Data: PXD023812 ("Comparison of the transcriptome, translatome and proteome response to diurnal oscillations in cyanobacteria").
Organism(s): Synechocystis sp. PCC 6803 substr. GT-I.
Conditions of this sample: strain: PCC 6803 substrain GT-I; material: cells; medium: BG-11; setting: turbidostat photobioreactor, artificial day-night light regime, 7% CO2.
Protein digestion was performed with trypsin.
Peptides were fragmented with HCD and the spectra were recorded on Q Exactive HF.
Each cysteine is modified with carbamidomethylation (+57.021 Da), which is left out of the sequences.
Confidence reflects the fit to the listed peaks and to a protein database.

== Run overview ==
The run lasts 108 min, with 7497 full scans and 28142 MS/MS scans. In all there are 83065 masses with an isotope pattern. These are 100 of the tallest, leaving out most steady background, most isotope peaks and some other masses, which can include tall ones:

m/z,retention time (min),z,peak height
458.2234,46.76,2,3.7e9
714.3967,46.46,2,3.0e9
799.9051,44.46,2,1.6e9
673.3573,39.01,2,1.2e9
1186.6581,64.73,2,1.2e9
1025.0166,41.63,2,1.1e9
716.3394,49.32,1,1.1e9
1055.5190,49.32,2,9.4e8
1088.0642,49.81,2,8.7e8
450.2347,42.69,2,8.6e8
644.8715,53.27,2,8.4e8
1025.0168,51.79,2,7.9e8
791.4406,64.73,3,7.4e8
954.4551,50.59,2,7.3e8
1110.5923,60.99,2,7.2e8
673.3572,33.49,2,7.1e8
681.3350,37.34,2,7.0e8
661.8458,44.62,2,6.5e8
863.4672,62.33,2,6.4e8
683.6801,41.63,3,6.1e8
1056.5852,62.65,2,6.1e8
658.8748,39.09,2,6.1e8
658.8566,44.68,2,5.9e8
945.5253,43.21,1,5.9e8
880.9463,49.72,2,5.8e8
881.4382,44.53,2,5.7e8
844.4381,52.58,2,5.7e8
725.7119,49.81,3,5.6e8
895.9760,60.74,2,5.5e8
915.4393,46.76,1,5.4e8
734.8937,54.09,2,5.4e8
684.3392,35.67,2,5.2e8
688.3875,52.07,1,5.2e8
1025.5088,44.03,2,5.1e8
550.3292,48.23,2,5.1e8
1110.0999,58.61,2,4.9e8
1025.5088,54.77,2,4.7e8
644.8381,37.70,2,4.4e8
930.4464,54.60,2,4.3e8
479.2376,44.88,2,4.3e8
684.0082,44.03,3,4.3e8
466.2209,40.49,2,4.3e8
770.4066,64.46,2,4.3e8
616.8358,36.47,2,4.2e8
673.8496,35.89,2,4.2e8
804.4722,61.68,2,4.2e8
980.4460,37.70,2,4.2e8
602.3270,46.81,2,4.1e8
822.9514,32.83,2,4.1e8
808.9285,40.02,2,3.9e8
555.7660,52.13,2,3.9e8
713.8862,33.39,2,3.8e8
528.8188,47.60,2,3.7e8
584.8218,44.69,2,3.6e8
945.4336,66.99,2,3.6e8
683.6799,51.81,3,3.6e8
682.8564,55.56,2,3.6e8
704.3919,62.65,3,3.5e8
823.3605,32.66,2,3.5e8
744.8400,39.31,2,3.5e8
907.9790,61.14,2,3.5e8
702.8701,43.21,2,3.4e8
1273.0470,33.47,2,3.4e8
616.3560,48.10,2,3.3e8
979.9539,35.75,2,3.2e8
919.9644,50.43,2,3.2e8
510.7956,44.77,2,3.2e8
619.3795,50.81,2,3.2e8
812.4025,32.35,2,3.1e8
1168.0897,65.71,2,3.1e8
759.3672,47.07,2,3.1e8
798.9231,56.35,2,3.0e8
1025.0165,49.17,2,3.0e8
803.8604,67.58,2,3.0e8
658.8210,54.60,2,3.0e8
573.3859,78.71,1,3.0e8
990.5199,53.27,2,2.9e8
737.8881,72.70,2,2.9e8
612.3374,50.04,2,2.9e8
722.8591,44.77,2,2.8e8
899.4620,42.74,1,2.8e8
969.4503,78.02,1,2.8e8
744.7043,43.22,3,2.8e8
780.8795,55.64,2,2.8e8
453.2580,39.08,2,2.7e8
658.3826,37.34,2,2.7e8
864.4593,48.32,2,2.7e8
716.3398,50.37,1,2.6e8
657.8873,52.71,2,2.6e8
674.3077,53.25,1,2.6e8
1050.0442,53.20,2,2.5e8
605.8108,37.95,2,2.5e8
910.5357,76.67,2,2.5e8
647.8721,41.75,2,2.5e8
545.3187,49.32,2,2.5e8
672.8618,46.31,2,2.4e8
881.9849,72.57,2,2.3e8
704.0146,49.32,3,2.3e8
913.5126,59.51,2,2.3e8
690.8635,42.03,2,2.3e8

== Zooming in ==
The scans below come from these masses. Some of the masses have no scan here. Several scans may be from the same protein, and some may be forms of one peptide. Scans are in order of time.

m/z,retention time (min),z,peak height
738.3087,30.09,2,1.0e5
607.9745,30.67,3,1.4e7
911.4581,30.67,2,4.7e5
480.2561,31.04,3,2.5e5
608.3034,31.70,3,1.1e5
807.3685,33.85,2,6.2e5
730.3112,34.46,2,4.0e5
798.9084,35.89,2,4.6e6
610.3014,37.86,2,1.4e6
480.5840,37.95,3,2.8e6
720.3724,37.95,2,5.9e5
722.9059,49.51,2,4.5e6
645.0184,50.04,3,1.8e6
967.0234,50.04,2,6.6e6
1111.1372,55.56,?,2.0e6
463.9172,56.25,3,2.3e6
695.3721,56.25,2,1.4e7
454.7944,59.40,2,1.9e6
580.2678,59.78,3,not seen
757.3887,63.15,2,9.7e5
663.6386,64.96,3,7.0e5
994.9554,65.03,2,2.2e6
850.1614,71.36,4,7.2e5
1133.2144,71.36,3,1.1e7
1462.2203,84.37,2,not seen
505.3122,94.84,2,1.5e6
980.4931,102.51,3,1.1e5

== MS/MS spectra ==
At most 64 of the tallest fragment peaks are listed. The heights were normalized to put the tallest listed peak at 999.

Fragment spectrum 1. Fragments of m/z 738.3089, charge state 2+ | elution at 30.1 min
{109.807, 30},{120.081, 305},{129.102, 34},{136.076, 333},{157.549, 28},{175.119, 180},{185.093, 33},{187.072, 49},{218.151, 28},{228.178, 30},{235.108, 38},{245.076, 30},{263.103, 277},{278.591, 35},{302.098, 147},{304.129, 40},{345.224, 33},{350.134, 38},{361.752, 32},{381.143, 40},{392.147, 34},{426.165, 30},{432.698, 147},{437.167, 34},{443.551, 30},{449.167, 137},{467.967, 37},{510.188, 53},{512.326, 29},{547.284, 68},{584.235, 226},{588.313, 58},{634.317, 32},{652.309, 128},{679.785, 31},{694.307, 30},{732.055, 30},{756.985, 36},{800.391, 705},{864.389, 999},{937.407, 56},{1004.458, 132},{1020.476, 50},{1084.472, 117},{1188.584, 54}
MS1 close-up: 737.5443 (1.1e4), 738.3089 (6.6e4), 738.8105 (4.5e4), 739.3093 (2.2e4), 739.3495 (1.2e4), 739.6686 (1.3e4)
Fragment ions: y1 +R (175.119); y6 (652.309); y8 +PD (864.389); y8 2+ (432.698); y10 +GY (1084.472); b2 +FD (263.103); b3 +E (392.147); b4 +G (449.167); y6-CH4SO (588.313); y8-CH4SO (800.391); y10-CH4SO (1020.476); a2 (235.108); EG internal (187.072); DE internal (245.076); DEG internal (302.098); EGY internal (350.134); imm. F (120.081); imm. Y (136.076)
Likeliest peptide: FDEGYPDATGTM(ox)R
Reliability: confident, 99%
Runners-up: none

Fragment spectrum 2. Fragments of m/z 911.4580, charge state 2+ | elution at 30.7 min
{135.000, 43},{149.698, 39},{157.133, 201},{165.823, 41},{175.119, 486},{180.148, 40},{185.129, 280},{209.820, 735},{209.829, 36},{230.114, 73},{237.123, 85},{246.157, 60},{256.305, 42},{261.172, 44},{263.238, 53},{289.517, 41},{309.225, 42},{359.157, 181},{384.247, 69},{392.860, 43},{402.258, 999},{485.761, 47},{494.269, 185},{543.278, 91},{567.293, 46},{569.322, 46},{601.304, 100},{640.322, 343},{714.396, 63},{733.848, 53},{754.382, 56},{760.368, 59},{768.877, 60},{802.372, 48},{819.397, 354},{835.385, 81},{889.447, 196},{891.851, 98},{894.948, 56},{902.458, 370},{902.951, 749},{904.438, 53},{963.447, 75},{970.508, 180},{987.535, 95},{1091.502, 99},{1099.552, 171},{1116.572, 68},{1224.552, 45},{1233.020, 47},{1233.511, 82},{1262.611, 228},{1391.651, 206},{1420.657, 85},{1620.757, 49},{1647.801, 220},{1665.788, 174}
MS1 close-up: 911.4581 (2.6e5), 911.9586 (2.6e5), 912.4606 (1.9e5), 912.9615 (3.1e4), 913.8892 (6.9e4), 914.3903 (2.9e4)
Fragment ions: y1 +R (175.119); y3 +AR (402.258); y8 (987.535); y8 2+ (494.269); y9 +E (1116.572); y10 2+ +Y (640.322); y12 2+ +QE (768.877); y13 2+ +T (819.397); b2 +AI (185.129); b5 +TQE (543.278); b7 +YE (835.385); b8 +Q (963.447); b9 +Q (1091.502); b12 +ITD (1420.657); b14 +AR (1647.801); y3-H2O (384.247); y5-NH3 (601.304); y6-NH3 (714.396); y8-NH3 (970.508); y8-NH3 2+ (485.761); y9-NH3 (1099.552); y10-NH3 (1262.611); y11-NH3 (1391.651); y12-NH3 2+ (760.368); y13-NH3 (1620.757); a2 (157.133); parent-H2O 2+ (902.458); parent-NH3 2+ (902.951); TQ internal (230.114); TQE internal (359.157)
Likeliest peptide: AITQEYEQQITDARR
Reliability: confident, 99%
Runners-up: none

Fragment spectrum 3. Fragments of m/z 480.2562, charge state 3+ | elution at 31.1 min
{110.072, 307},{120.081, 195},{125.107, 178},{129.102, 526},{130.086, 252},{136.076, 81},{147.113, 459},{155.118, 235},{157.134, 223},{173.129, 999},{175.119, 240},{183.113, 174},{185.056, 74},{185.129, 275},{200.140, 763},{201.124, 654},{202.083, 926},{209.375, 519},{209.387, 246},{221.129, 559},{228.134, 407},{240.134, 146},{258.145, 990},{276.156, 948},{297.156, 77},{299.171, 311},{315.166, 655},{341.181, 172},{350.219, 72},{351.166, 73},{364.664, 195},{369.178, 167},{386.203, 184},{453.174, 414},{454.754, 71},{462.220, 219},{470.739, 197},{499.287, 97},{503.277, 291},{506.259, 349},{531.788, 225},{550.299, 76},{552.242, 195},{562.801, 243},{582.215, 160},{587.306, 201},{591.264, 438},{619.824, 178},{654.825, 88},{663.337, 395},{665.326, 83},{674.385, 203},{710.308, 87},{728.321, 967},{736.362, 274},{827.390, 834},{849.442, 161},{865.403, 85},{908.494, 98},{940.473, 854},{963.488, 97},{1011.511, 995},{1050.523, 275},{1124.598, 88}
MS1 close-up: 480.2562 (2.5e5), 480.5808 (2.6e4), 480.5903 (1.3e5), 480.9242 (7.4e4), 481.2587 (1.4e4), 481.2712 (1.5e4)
Fragment ions: y1 +K (147.113); y2 +E (276.156); y4 +AD (462.220); y5 +E (591.264); y6 +H (728.321); y6 2+ (364.664); y7 +V (827.390); y8 +L (940.473); y8 2+ (470.739); y9 +A (1011.511); y9 2+ (506.259); y10 +L (1124.598); y10 2+ (562.801); y11 2+ +N (619.824); y12 2+ +S (663.337); b2 +LS (201.124); b3 +N (315.166); b5 +LA (499.287); y1-H2O (129.102); y1-NH3 (130.086); y2-H2O (258.145); y6-H2O (710.308); y12-NH3 2+ (654.825); b2-H2O (183.113); b3-H2O (297.156); a2 (173.129); LA-CO internal (157.134); LA internal (185.129); NL-CO internal (200.140); SN internal (202.083); NL internal (228.134); NLA internal (299.171); LVH internal (350.219); SNLA internal (386.203); HEAD internal (453.174); imm. H (110.072)
Likeliest peptide: LSNLALVHEADEK
Reliability: confident, 99%
Runners-up: none

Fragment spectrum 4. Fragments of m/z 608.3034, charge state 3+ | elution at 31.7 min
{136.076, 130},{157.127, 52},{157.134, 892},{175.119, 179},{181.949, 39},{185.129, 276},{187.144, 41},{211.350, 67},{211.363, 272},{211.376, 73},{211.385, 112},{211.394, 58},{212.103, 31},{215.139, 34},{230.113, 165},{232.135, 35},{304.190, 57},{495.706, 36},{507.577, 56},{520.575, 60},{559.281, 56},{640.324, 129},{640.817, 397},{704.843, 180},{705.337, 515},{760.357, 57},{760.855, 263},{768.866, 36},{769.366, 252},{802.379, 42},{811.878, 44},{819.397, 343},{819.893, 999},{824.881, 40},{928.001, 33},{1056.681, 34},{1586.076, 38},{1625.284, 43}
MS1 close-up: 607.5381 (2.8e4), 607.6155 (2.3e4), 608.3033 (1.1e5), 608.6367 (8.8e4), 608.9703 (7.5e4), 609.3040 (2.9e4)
Fragment ions: y1 +R (175.119); y9 2+ (559.281); y10 2+ +Y (640.817); y11 2+ +E (705.337); y12 2+ +Q (769.366); y13 2+ +T (819.893); b2 +AI (185.129); y12-H2O 2+ (760.357); y12-NH3 2+ (760.855); a2 (157.134); IT-CO internal (187.144); TQ-H2O internal (212.103); IT internal (215.139); TQ internal (230.113); imm. Y (136.076)
Likeliest peptide: AITQEYEQQ(deam)ITDARR
Reliability: possible, 40%
Runners-up: AITQEYEQ(deam)QITDARR [possible, 40%]
The doubt is over which residue is modified.

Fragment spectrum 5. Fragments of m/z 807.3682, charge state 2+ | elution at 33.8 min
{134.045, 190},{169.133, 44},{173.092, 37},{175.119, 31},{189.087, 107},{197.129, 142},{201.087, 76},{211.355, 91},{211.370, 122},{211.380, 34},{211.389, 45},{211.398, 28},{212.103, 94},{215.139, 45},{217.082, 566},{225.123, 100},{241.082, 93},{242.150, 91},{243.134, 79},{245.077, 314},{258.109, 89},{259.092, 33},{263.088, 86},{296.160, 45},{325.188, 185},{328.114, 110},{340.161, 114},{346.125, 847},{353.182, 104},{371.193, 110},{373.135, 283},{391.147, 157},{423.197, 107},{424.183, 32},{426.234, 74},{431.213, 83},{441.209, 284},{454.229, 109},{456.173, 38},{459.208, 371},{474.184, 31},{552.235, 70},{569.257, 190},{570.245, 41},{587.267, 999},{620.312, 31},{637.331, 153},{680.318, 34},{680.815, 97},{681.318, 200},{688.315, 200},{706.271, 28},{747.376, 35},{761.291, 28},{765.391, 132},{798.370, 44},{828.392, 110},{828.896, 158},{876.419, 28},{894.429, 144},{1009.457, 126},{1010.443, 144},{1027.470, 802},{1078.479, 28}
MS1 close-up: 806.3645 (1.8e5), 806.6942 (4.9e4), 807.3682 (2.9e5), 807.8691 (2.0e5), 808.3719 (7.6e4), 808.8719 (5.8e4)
Fragment ions: y1 +D (134.045); y2 +E (263.088); y3 +Q (391.147); y6 +TPV (688.315); b2 +SE (217.082); b3 +E (346.125); b4 +L (459.208); b5 +Q (587.267); b7 +PN (798.370); b9 +QT (1027.470); y2-H2O (245.077); y3-H2O (373.135); b3-H2O (328.114); b5-H2O (569.257); b5-NH3 (570.245); b9-H2O (1009.457); b9-NH3 (1010.443); a2 (189.087); a4 (431.213); PV-CO internal (169.133); PV internal (197.129); PN internal (212.103); EL-CO internal (215.139); EL-H2O internal (225.123); EE-H2O internal (241.082); LQ internal (242.150); EL internal (243.134); QE internal (258.109); EE internal (259.092); PVQ internal (325.188); QPN internal (340.161); ELQ-H2O internal (353.182); ELQ internal (371.193); QTPV internal (426.234); PNQT internal (441.209); PVQE internal (454.229); PNQTPV internal (637.331)
Likeliest peptide: SEELQPNQTPVQED
Reliability: confident, 99%
Runners-up: none

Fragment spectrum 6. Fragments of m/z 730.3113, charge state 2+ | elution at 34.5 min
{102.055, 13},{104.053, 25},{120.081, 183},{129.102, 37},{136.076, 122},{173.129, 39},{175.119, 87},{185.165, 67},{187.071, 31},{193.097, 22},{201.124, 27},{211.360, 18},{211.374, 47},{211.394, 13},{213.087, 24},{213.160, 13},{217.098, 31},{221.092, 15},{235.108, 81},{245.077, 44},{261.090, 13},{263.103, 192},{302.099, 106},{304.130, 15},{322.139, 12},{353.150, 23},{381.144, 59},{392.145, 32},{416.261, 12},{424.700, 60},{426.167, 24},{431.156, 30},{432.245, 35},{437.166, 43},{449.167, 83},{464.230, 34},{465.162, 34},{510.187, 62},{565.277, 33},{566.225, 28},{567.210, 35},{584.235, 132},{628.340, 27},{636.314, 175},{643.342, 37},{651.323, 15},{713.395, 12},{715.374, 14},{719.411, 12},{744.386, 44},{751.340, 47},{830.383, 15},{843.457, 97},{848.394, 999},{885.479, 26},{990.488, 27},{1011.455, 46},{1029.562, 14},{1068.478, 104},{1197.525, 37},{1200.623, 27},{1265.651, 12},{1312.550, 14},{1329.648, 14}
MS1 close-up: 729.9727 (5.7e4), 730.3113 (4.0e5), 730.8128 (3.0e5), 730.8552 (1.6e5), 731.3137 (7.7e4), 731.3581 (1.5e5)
Relative to scan 1, the neutral mass is about 16.00 Da lighter. Recurring here: scan 1's b2, b3, b4 and y1. Moved by the same mass, divided by the ion's charge: that scan's y6 to 636.314, y8 to 848.394, y8 2+ to 424.700, y10 to 1068.478.
Fragment ions: y1 +R (175.119); y4 +GTM (464.230); y5 +T (565.277); y6 +A (636.314); y7 +D (751.340); y8 +P (848.394); y8 2+ (424.700); y9 +Y (1011.455); y10 +G (1068.478); y11 +E (1197.525); y12 +D (1312.550); b2 +FD (263.103); b3 +E (392.145); b4 +G (449.167); y8-H2O (830.383); b4-H2O (431.156); a2 (235.108); EG internal (187.071); GY-CO internal (193.097); PD internal (213.087); GY internal (221.092); DE internal (245.077); DEG internal (302.099); DEGY internal (465.162); imm. E (102.055); imm. M (104.053); imm. F (120.081); imm. Y (136.076)
Likeliest peptide: FDEGYPDATGTMR
Reliability: confident, 99%
Runners-up: none

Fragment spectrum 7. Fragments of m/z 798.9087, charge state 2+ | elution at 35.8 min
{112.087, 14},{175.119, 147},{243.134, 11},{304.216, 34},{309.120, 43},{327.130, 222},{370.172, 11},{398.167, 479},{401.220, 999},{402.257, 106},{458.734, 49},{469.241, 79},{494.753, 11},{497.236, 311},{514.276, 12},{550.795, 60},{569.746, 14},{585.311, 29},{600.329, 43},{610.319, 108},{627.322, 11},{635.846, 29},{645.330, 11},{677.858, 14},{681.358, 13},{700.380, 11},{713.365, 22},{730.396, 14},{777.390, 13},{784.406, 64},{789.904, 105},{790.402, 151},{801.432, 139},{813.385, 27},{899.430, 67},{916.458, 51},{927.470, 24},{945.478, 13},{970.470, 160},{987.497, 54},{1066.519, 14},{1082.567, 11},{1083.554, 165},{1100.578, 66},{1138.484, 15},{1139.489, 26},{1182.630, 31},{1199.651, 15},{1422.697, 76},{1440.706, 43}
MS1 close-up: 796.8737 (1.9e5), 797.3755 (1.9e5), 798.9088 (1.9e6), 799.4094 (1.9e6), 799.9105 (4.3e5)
Fragment ions: y1 +R (175.119); y3 +AR (402.257); y6 +QAE (730.396); y7 +A (801.432); y7 2+ (401.220); y8 +D (916.458); y8 2+ (458.734); y9 +A (987.497); y10 +I (1100.578); y10 2+ (550.795); y11 +V (1199.651); y11 2+ (600.329); y12 2+ +A (635.846); b3 +(pyro)-QSQ (327.130); b4 +A (398.167); b5 +V (497.236); b6 +I (610.319); b7 +A (681.358); b11 (1066.519); b14 +EAR (1422.697); y4-NH3 (514.276); y5-NH3 (585.311); y6-NH3 (713.365); y7-NH3 (784.406); y8-NH3 (899.430); y9-NH3 (970.470); y10-H2O (1082.567); y10-NH3 (1083.554); y11-NH3 (1182.630); b3-H2O (309.120); a4 (370.172); a5 (469.241); parent-H2O 2+ (789.904); parent-NH3 2+ (790.402); imm. R-NH3 (112.087)
Likeliest peptide: (pyro)-QSQAVIADAQAEARR
Reliability: confident, 99%
Runners-up: none

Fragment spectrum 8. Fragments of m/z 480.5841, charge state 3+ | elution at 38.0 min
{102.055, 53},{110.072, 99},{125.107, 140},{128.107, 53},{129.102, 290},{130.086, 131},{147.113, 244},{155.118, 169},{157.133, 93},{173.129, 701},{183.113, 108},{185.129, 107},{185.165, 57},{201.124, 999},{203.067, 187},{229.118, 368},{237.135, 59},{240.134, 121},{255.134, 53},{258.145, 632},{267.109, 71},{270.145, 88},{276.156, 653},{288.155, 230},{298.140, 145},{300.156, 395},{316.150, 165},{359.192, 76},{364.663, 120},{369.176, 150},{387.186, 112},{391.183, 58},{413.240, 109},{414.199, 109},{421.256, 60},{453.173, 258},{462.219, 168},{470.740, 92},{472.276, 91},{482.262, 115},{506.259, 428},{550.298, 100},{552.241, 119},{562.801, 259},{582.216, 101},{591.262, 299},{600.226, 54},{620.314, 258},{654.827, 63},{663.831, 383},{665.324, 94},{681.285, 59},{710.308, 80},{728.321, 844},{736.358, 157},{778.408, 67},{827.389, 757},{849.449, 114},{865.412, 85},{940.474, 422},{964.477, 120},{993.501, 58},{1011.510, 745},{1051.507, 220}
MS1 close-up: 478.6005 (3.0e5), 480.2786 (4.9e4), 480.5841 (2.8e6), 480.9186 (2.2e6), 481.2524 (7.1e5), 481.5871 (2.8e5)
Relative to scan 3, this peptide measures about 0.98 Da heavier. Shared peaks include scan 3's y6, y6 2+, y7, y8, y8 2+, y9, y9 2+ and y10 2+. Moved by the same mass, divided by the ion's charge: that scan's b3 to 316.150, y11 2+ to 620.314, y12 2+ to 663.831.
Fragment ions: y1 +K (147.113); y2 +E (276.156); y3 +D (391.183); y4 +A (462.219); y5 +E (591.262); y6 +H (728.321); y6 2+ (364.663); y7 +V (827.389); y7 2+ (414.199); y8 +L (940.474); y8 2+ (470.740); y9 +A (1011.510); y9 2+ (506.259); y10 2+ +L (562.801); y11 2+ +N(deam) (620.314); y12 2+ +S (663.831); b2 +LS (201.124); b3 +N(deam) (316.150); y1-H2O (129.102); y1-NH3 (130.086); y2-H2O (258.145); y6-H2O (710.308); y9-H2O (993.501); y12-H2O 2+ (654.827); b2-H2O (183.113); b3-H2O (298.140); b5-H2O (482.262); a2 (173.129); a3 (288.155); LA-CO internal (157.133); LA internal (185.129); SN(deam) internal (203.067); N(deam)L internal (229.118); VH internal (237.135); HE internal (267.109); N(deam)LA internal (300.156); SN(deam)LA internal (387.186); N(deam)LAL internal (413.240); ALVH internal (421.256); HEAD internal (453.173); imm. E (102.055); imm. H (110.072)
Likeliest peptide: LSN(deam)LALVHEADEK
Reliability: confident, 99%
Runners-up: none

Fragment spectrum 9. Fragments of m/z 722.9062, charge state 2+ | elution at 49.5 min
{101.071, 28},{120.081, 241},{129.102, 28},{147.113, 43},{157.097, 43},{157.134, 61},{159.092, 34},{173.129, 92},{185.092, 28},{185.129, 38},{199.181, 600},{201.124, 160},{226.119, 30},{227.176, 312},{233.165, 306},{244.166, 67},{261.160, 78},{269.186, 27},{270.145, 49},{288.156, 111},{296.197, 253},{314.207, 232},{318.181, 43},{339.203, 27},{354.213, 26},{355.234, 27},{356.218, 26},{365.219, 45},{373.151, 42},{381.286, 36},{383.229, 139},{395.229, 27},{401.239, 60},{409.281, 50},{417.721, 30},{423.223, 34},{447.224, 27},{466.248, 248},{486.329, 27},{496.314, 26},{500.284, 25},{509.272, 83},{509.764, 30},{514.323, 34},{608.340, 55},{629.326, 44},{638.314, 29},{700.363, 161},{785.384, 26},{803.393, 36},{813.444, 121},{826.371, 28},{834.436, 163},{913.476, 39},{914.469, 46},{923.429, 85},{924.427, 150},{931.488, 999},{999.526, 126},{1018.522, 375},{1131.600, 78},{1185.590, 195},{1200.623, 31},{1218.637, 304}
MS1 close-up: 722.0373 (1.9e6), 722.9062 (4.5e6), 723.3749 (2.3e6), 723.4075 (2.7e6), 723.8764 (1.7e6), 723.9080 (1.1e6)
Fragment ions: y1 +K (147.113); y3 +TF (395.229); y4 +N (509.272); y5 +V (608.340); y7 +PE (834.436); y7 2+ (417.721); y8 +P (931.488); y8 2+ (466.248); y9 +S (1018.522); y9 2+ (509.764); y10 +L (1131.600); y11 +S (1218.637); b2 +LI (227.176); b3 +S (314.207); b5 +LS (514.323); y1-H2O (129.102); y8-H2O (913.476); y8-NH3 (914.469); y11-H2O (1200.623); b3-H2O (296.197); b4-H2O (409.281); b5-H2O (496.314); a2 (199.181); a5 (486.329); SP-CO internal (157.097); IS-CO internal (173.129); SP internal (185.092); IS internal (201.124); SLS-H2O internal (270.145); SLS internal (288.156); ISLS internal (401.239); PPEV internal (423.223); PPEVNT internal (638.314); imm. F (120.081)
Likeliest peptide: LISLSPPEVNTFK
Reliability: confident, 99%
Runners-up: none

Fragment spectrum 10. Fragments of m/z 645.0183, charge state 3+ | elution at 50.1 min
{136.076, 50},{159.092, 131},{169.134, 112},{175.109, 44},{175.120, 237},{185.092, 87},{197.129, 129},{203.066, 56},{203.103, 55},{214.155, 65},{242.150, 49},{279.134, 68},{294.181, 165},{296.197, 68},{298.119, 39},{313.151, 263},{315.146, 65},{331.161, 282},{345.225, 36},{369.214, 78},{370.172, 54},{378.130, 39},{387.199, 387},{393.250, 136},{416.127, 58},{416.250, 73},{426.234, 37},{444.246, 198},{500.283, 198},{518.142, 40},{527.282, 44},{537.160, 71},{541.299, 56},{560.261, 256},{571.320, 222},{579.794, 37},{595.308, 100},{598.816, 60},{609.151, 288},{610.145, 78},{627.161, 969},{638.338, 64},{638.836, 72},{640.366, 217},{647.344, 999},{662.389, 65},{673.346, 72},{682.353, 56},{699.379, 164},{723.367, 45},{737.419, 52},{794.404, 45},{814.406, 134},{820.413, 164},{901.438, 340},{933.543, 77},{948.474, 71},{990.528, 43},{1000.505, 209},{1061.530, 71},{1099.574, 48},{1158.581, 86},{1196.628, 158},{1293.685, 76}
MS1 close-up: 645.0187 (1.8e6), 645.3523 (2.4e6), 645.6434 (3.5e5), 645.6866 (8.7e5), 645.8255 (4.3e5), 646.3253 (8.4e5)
Fragment ions: y1 +R (175.120); y3 +PD (387.199); y4 +L (500.283); y5 +A (571.320); y6 +Q (699.379); y7 +D (814.406); y8 +S (901.438); y9 +V (1000.505); y10 +V (1099.574); y11 +P (1196.628); y11 2+ (598.816); y12 +P (1293.685); y12 2+ (647.344); b2 +TT (203.103); b3 +Q (331.161); b4 +I (444.246); b5 +P (541.299); b6 +V (640.366); b7 +P (737.419); b9 +PV (933.543); y3-NH3 (370.172); y6-NH3 (682.353); y12-H2O 2+ (638.338); y12-NH3 2+ (638.836); b2-H2O (185.092); b3-H2O (313.151); b4-H2O (426.234); a2 (175.109); a4 (416.250); PV-CO internal (169.134); PV internal (197.129); SD internal (203.066); QI-CO internal (214.155); QI internal (242.150); PVP internal (294.181); PVV internal (296.197); VPPV internal (393.250); PPVVSD internal (595.308)
Likeliest peptide: TTQIPVPPVVSDQALPDR
Reliability: confident, 99%
Runners-up: none
Looks chimeric with: GVWQFIPQCR/2 at m/z 645.82, with y4 (560.261); y5 (673.346); y6 (820.413); y7 (948.474)

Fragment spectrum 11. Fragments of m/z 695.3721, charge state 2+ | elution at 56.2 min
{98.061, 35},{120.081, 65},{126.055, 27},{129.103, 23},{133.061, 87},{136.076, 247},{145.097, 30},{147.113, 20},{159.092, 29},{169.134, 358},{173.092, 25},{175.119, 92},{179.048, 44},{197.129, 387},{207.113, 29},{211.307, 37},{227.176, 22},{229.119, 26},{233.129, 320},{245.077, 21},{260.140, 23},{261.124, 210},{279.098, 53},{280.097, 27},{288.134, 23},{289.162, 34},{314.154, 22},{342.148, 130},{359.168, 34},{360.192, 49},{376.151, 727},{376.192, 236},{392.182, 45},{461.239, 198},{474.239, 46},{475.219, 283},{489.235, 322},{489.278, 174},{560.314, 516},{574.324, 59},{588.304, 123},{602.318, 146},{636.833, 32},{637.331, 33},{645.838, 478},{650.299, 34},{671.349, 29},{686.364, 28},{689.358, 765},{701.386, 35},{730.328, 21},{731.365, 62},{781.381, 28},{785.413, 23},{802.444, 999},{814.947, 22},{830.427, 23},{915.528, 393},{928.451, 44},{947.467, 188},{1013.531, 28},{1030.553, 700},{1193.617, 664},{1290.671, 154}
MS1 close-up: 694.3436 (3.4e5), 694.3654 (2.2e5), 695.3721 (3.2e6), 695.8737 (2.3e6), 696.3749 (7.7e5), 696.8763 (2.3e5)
Fragment ions: y1 +R (175.119); y2 +N (289.162); y3 +S (376.192); y4 +I (489.278); y5 +A (560.314); y6 +E (689.358); y7 +L (802.444); y8 +I (915.528); y9 +D (1030.553); y10 +Y (1193.617); y11 +P (1290.671); y11 2+ (645.838); b2 +VP (197.129); b3 +Y (360.192); b4 +D (475.219); b5 +I (588.304); b6 +L (701.386); b7 +E (830.427); y3-NH3 (359.168); y6-H2O (671.349); y7-NH3 (785.413); y9-NH3 (1013.531); y11-H2O 2+ (636.833); y11-NH3 2+ (637.331); a2 (169.134); parent-H2O 2+ (686.364); IL internal (227.176); DI internal (229.119); PY-CO internal (233.129); PY internal (261.124); YD internal (279.098); PYD internal (376.151); YDI internal (392.182); PYDI internal (489.235); PYDIL internal (602.318); PYDILE internal (731.365); imm. Y (136.076)
Likeliest peptide: VPYDILEAISNR
Reliability: confident, 99%
Runners-up: none

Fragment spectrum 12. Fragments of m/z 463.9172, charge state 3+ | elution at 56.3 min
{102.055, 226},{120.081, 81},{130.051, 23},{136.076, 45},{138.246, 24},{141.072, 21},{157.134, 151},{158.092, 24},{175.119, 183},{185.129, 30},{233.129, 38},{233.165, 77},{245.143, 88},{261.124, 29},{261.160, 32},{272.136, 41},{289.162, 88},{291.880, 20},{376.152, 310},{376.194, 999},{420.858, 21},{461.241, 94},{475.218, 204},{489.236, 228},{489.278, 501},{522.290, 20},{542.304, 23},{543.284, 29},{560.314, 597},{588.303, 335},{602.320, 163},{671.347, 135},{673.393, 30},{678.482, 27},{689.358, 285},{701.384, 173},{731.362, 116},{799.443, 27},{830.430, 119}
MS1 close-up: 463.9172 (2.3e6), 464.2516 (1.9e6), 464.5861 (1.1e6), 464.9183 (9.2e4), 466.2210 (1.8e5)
The same neutral mass as scan 11, at another charge and at about the same time. Shared peaks include that scan's b6, b7, y1, y2, y3, y4, y5 and y6.
Fragment ions: y1 +R (175.119); y2 +N (289.162); y3 +S (376.194); y4 +I (489.278); y4 2+ (245.143); y5 +A (560.314); y6 +E (689.358); b4 (475.218); b5 +I (588.303); b6 +L (701.384); b7 +E (830.430); y1-NH3 (158.092); y2-NH3 (272.136); y5-H2O (542.304); y5-NH3 (543.284); y6-H2O (671.347); a6 (673.393); AI-CO internal (157.134); AI internal (185.129); PY-CO internal (233.129); PY internal (261.124); PYD internal (376.152); PYDI internal (489.236); PYDIL internal (602.320); PYDILE internal (731.362); imm. E (102.055); imm. Y (136.076)
Likeliest peptide: VPYDILEAISNR
Reliability: confident, 99%
Runners-up: none

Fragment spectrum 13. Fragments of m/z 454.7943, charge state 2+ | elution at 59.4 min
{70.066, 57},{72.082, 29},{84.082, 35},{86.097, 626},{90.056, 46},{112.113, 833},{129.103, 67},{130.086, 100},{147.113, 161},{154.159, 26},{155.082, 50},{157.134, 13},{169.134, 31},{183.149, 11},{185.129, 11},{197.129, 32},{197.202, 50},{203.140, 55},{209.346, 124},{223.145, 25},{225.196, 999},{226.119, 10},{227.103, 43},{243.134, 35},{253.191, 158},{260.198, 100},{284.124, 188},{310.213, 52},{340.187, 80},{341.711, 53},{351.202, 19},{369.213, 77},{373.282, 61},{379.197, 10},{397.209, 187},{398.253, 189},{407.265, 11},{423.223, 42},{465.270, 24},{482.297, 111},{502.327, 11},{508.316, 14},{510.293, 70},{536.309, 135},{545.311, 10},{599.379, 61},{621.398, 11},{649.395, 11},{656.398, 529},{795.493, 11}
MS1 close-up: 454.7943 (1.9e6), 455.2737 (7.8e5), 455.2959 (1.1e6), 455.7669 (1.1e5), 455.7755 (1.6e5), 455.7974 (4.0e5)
Fragment ions: no ion series assigned
Likeliest peptide: none found

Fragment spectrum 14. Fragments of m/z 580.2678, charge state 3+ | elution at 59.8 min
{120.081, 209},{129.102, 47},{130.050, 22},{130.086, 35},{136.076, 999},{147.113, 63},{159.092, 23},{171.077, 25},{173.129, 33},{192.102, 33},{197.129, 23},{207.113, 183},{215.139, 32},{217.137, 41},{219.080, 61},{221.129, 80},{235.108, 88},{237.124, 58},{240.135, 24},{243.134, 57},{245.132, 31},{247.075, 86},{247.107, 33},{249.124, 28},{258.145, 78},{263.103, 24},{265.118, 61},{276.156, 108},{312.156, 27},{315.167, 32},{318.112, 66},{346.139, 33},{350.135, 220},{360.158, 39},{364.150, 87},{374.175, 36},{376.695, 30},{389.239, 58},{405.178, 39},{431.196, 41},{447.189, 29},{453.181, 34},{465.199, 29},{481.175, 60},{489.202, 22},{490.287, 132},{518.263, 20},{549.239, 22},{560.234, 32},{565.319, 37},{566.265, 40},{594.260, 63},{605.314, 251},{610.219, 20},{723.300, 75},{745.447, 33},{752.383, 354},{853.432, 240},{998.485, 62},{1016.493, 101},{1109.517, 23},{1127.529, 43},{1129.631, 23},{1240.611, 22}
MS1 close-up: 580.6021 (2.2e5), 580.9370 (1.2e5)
Fragment ions: y1 +K (147.113); y2 +E (276.156); y3 +I (389.239); y4 +T (490.287); y5 +D (605.314); y6 +F (752.383); y6 2+ (376.695); y7 +T (853.432); y8 +Y (1016.493); b2 +YA (235.108); b3 +D (350.135); b4 +M (481.175); b5 +L (594.260); b6 +E (723.300); y1-H2O (129.102); y1-NH3 (130.086); y2-H2O (258.145); y8-H2O (998.485); y9-H2O (1127.529); y10-H2O (1240.611); a2 (207.113); a4 (453.181); a5 (566.265); TI-H2O internal (197.129); TI internal (215.139); ML-CO internal (217.137); DM-CO internal (219.080); TF-CO internal (221.129); YT-CO internal (237.124); LE internal (243.134); ML internal (245.132); DM internal (247.075); YT-H2O internal (247.107); TF internal (249.124); FD internal (263.103); YT internal (265.118); ADM internal (318.112); TFD-H2O internal (346.139); DML internal (360.158); TFD internal (364.150); MLE internal (374.175); ADML internal (431.196); TFDT internal (465.199); DMLE internal (489.202); imm. F (120.081); imm. Y (136.076)
Likeliest peptide: YADMLEYTFDTIEK
Reliability: confident, 99%
Runners-up: none

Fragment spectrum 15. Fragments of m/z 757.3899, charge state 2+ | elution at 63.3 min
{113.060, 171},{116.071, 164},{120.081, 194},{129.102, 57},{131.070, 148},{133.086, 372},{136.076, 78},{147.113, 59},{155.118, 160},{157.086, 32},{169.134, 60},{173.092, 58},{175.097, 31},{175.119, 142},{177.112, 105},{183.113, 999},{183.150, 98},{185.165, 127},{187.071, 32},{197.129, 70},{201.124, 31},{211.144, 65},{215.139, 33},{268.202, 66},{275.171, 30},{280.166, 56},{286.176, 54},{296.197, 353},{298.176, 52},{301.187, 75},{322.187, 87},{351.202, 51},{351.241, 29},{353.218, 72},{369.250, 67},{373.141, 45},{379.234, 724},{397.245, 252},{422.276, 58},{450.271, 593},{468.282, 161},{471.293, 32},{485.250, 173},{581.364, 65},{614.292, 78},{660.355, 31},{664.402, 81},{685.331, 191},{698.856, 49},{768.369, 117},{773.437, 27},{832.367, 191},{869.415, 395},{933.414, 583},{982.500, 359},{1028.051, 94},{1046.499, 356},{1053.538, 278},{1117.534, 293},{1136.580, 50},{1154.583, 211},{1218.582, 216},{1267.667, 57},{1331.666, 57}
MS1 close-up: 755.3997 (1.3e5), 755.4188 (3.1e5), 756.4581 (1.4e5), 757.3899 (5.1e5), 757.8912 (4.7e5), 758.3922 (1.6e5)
Fragment ions: no ion series assigned
Likeliest peptide: unidentified

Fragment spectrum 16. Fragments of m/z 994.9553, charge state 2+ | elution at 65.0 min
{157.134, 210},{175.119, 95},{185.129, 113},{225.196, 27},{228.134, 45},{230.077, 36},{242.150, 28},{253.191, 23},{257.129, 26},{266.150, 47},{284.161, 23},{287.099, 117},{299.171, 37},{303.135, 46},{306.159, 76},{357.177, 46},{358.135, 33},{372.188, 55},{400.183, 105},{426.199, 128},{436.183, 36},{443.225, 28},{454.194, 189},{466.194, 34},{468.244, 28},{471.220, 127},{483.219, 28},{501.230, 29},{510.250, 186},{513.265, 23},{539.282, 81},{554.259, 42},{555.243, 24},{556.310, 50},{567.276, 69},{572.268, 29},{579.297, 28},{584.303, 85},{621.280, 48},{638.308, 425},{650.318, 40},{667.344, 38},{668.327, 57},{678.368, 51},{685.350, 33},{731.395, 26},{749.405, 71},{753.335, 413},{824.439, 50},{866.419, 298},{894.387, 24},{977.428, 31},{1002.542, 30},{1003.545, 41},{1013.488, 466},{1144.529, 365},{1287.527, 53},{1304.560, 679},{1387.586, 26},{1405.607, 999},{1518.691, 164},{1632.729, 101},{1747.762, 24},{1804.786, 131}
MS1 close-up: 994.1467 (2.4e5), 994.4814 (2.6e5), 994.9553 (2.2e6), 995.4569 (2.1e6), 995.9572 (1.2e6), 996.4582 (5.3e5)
Fragment ions: y1 +R (175.119); y2 +M (306.159); y4 +GF (510.250); y5 +Q (638.308); y6 +D (753.335); y7 +I (866.419); y8 +F (1013.488); y9 +M (1144.529); y10 +C (1304.560); y11 +T (1405.607); y12 +L (1518.691); y13 +N (1632.729); y14 +D (1747.762); y15 +G (1804.786); b2 +AI (185.129); b3 +G (242.150); b4 +D (357.177); b5 +N (471.220); b6 +L (584.303); b7 +T (685.350); y5-NH3 (621.280); y10-NH3 (1287.527); y11-H2O (1387.586); y15-NH3 2+ (894.387); b5-NH3 (454.194); b6-NH3 (567.276); b7-H2O (667.344); b7-NH3 (668.327); a2 (157.134); a5 (443.225); a6 (556.310); NL internal (228.134); DN internal (230.077); GDN internal (287.099); IGDN internal (400.183)
Likeliest peptide: AIGDNLTCMFIDQGFMR
Reliability: confident, 99%
Runners-up: none

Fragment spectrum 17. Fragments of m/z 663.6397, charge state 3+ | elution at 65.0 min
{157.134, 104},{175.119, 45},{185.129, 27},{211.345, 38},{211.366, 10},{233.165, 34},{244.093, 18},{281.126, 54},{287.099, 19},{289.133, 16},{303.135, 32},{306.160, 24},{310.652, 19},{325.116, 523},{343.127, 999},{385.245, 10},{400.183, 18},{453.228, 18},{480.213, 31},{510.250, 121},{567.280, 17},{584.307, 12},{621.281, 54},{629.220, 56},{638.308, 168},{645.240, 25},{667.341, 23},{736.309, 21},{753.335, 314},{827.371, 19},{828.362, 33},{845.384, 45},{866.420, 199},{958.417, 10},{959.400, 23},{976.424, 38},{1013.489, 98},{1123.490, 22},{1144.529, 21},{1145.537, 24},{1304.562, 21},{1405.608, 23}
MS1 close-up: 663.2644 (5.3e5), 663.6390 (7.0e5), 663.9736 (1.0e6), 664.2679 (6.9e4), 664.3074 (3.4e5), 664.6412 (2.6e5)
The same neutral mass as scan 16, at another charge and at about the same time. Recurring here: that scan's y4, y5, y6, y7, y8, y9, y10 and y11.
Fragment ions: y1 +R (175.119); y2 +M (306.160); y3 +F (453.228); y4 +G (510.250); y5 +Q (638.308); y6 +D (753.335); y7 +I (866.420); y8 +F (1013.489); y9 +M (1144.529); y10 +C (1304.562); y11 +T (1405.608); b2 +AI (185.129); b6 (584.307); b8 +TC (845.384); b9 +M (976.424); b10 +F (1123.490); y2-NH3 (289.133); y5-NH3 (621.281); y6-NH3 (736.309); b6-NH3 (567.280); b7-H2O (667.341); b8-H2O (827.371); b8-NH3 (828.362); b9-H2O (958.417); b9-NH3 (959.400); a2 (157.134); DQ internal (244.093); GDN internal (287.099); IGDN internal (400.183); y9 iso1 (1145.537)
Likeliest peptide: AIGDNLTCMFIDQGFMR
Reliability: confident, 99%
Runners-up: none

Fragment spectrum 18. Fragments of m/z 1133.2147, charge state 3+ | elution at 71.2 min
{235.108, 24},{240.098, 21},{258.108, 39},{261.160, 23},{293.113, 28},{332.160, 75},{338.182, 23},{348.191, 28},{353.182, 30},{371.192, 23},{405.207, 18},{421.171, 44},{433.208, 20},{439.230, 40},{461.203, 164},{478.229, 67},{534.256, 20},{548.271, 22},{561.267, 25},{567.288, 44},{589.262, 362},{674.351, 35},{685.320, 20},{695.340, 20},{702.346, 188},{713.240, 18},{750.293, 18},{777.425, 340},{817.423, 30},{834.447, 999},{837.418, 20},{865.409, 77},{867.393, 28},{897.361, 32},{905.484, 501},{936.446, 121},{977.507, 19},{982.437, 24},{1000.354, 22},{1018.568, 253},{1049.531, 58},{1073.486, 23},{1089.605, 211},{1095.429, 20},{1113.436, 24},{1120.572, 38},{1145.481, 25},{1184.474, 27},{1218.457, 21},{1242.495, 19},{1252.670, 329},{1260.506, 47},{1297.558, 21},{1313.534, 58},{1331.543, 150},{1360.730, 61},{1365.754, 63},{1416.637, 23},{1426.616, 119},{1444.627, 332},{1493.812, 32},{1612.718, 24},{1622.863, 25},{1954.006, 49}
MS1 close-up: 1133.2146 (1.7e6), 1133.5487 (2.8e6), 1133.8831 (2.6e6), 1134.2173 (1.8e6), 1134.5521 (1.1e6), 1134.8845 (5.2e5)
Fragment ions: y2 +YR (338.182); y3 +T (439.230); y4 +Q (567.288); y6 +PI (777.425); y7 +G (834.447); y8 +A (905.484); y9 +L (1018.568); y10 +A (1089.605); y11 +Y (1252.670); y12 +I (1365.754); y13 +Q (1493.812); y14 +E (1622.863); y17 +PAY (1954.006); y17 2+ (977.507); b2 +IF (261.160); b5 +ASE (548.271); b6 +F (695.340); b8 +GD (867.393); b10 +DY (1145.481); b11 +D (1260.506); b12 +A (1331.543); b13 +I (1444.627); b15 +PA (1612.718); y7-NH3 (817.423); b11-H2O (1242.495); b12-H2O (1313.534); b13-H2O (1426.616); a13 (1416.637); AY internal (235.108); EQ-H2O internal (240.098); EQ internal (258.108); YE internal (293.113); PAY internal (332.160); IYA internal (348.191); EQI-H2O internal (353.182); EQI internal (371.192); YEQ internal (421.171); PAYE internal (461.203); YEQI internal (534.256); PAYEQ internal (589.262); PAYEQI internal (702.346)
Likeliest peptide: IFASEFGDDYDAIPAYEQIYALAGPIQTYR
Reliability: confident, 99%
Runners-up: none

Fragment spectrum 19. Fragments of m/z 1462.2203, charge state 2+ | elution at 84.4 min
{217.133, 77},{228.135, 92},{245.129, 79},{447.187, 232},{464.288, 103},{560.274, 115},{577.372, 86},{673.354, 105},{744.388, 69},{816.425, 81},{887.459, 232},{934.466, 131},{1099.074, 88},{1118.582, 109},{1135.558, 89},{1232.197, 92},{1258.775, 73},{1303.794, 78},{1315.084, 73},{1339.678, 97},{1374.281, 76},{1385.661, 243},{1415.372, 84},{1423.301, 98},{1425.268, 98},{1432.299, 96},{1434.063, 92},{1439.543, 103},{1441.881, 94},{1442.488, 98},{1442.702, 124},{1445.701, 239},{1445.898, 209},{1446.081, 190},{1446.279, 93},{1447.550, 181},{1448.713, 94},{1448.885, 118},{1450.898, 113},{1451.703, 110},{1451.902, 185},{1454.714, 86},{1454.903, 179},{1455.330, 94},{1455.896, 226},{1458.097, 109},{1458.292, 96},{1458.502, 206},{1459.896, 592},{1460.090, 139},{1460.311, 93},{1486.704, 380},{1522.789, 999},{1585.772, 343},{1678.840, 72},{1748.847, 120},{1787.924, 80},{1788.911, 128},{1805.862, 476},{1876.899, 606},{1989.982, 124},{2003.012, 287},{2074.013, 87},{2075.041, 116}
Fragment ions: y4 (464.288); y5 +I (577.372); y10 (1135.558); y12 +SY (1385.661); y13 +T (1486.704); y14 +V (1585.772); y15 +Y (1748.847); y16 +G (1805.862); y17 +A (1876.899); y18 +I (1989.982); b2 +IN (228.135); b8 (934.466); b10 +IA (1118.582); PFSD internal (447.187); PFSDL internal (560.274); PFSDLI internal (673.354)
Likeliest peptide: INFPFSDLIAGYVTSYDQEADIFGLK
Reliability: probable, 90%
Runners-up: none

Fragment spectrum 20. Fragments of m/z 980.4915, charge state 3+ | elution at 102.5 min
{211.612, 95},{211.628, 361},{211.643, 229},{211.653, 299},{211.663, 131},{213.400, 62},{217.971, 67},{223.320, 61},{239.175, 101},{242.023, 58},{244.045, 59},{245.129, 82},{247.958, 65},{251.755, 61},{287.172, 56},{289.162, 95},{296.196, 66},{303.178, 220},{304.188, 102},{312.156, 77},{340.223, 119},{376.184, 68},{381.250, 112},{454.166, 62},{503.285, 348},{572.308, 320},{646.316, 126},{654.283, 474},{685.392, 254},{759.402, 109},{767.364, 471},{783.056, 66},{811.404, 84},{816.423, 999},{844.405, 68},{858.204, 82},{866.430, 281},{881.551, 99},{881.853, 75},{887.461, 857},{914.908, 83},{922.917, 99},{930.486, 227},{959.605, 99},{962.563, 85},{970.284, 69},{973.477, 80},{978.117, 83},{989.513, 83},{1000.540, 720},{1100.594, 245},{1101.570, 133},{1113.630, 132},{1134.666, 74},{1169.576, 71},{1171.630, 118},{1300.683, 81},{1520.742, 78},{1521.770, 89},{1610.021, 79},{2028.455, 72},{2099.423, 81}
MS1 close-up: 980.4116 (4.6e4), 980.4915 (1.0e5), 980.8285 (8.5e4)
Fragment ions: no ion series assigned
Likeliest peptide: no reliable match

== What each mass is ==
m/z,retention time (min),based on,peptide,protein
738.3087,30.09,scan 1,FDEGYPDATGTM(ox)R,Slr1855 protein (P73606)
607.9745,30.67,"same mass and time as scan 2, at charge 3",AITQEYEQQITDARR,atpF2
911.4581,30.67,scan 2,AITQEYEQQITDARR,atpF2
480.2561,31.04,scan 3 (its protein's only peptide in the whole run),LSNLALVHEADEK,rpmI (rests on one peptide)
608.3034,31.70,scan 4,AITQEYEQQ(deam)ITDARR (site uncertain),atpF2
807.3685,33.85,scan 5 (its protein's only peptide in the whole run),SEELQPNQTPVQED,hliD (rests on one peptide)
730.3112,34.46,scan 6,FDEGYPDATGTMR,Slr1855 protein (P73606)
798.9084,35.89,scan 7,(pyro)-QSQAVIADAQAEARR,atpF2
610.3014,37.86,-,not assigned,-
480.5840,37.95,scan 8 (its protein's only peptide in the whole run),LSN(deam)LALVHEADEK,rpmI (rests on one peptide)
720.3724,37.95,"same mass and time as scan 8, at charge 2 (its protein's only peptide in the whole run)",LSN(deam)LALVHEADEK,rpmI (rests on one peptide)
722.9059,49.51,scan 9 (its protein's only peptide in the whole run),LISLSPPEVNTFK,Sll1315 protein (P73588) (rests on one peptide)
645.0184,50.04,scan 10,TTQIPVPPVVSDQALPDR,guaA
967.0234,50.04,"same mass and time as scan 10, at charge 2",TTQIPVPPVVSDQALPDR,guaA
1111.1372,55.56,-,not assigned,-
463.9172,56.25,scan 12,VPYDILEAISNR,guaA
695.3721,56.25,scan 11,VPYDILEAISNR,guaA
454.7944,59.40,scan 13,not assigned,-
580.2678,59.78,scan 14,YADMLEYTFDTIEK,Slr1855 protein (P73606)
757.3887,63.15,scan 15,not assigned,-
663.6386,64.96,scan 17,AIGDNLTCMFIDQGFMR,guaA
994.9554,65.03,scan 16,AIGDNLTCMFIDQGFMR,guaA
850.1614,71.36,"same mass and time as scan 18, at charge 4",IFASEFGDDYDAIPAYEQIYALAGPIQTYR,Slr1855 protein (P73606)
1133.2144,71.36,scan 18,IFASEFGDDYDAIPAYEQIYALAGPIQTYR,Slr1855 protein (P73606)
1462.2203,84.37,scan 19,INFPFSDLIAGYVTSYDQEADIFGLK,Slr1855 protein (P73606)
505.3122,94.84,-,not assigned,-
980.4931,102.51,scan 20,not assigned,-

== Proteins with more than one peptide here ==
- Scans 1, 6, 14, 18 and 19: 4 peptides of Slr1855 protein (slr1855, P73606). These scans cover residues 5-30, 53-65, 218-247 and 326-339 of its 607 residues.
- Scans 2, 4 and 7: 2 peptides of ATP synthase subunit b' (atpF2, P27183). These scans cover residues 57-86 of its 143 residues.
- Scans 10, 11, 12, 16 and 17: 3 peptides of GMP synthase [glutamine-hydrolyzing] (guaA, P49057). These scans cover residues 2-19, 261-277 and 505-516 of its 542 residues.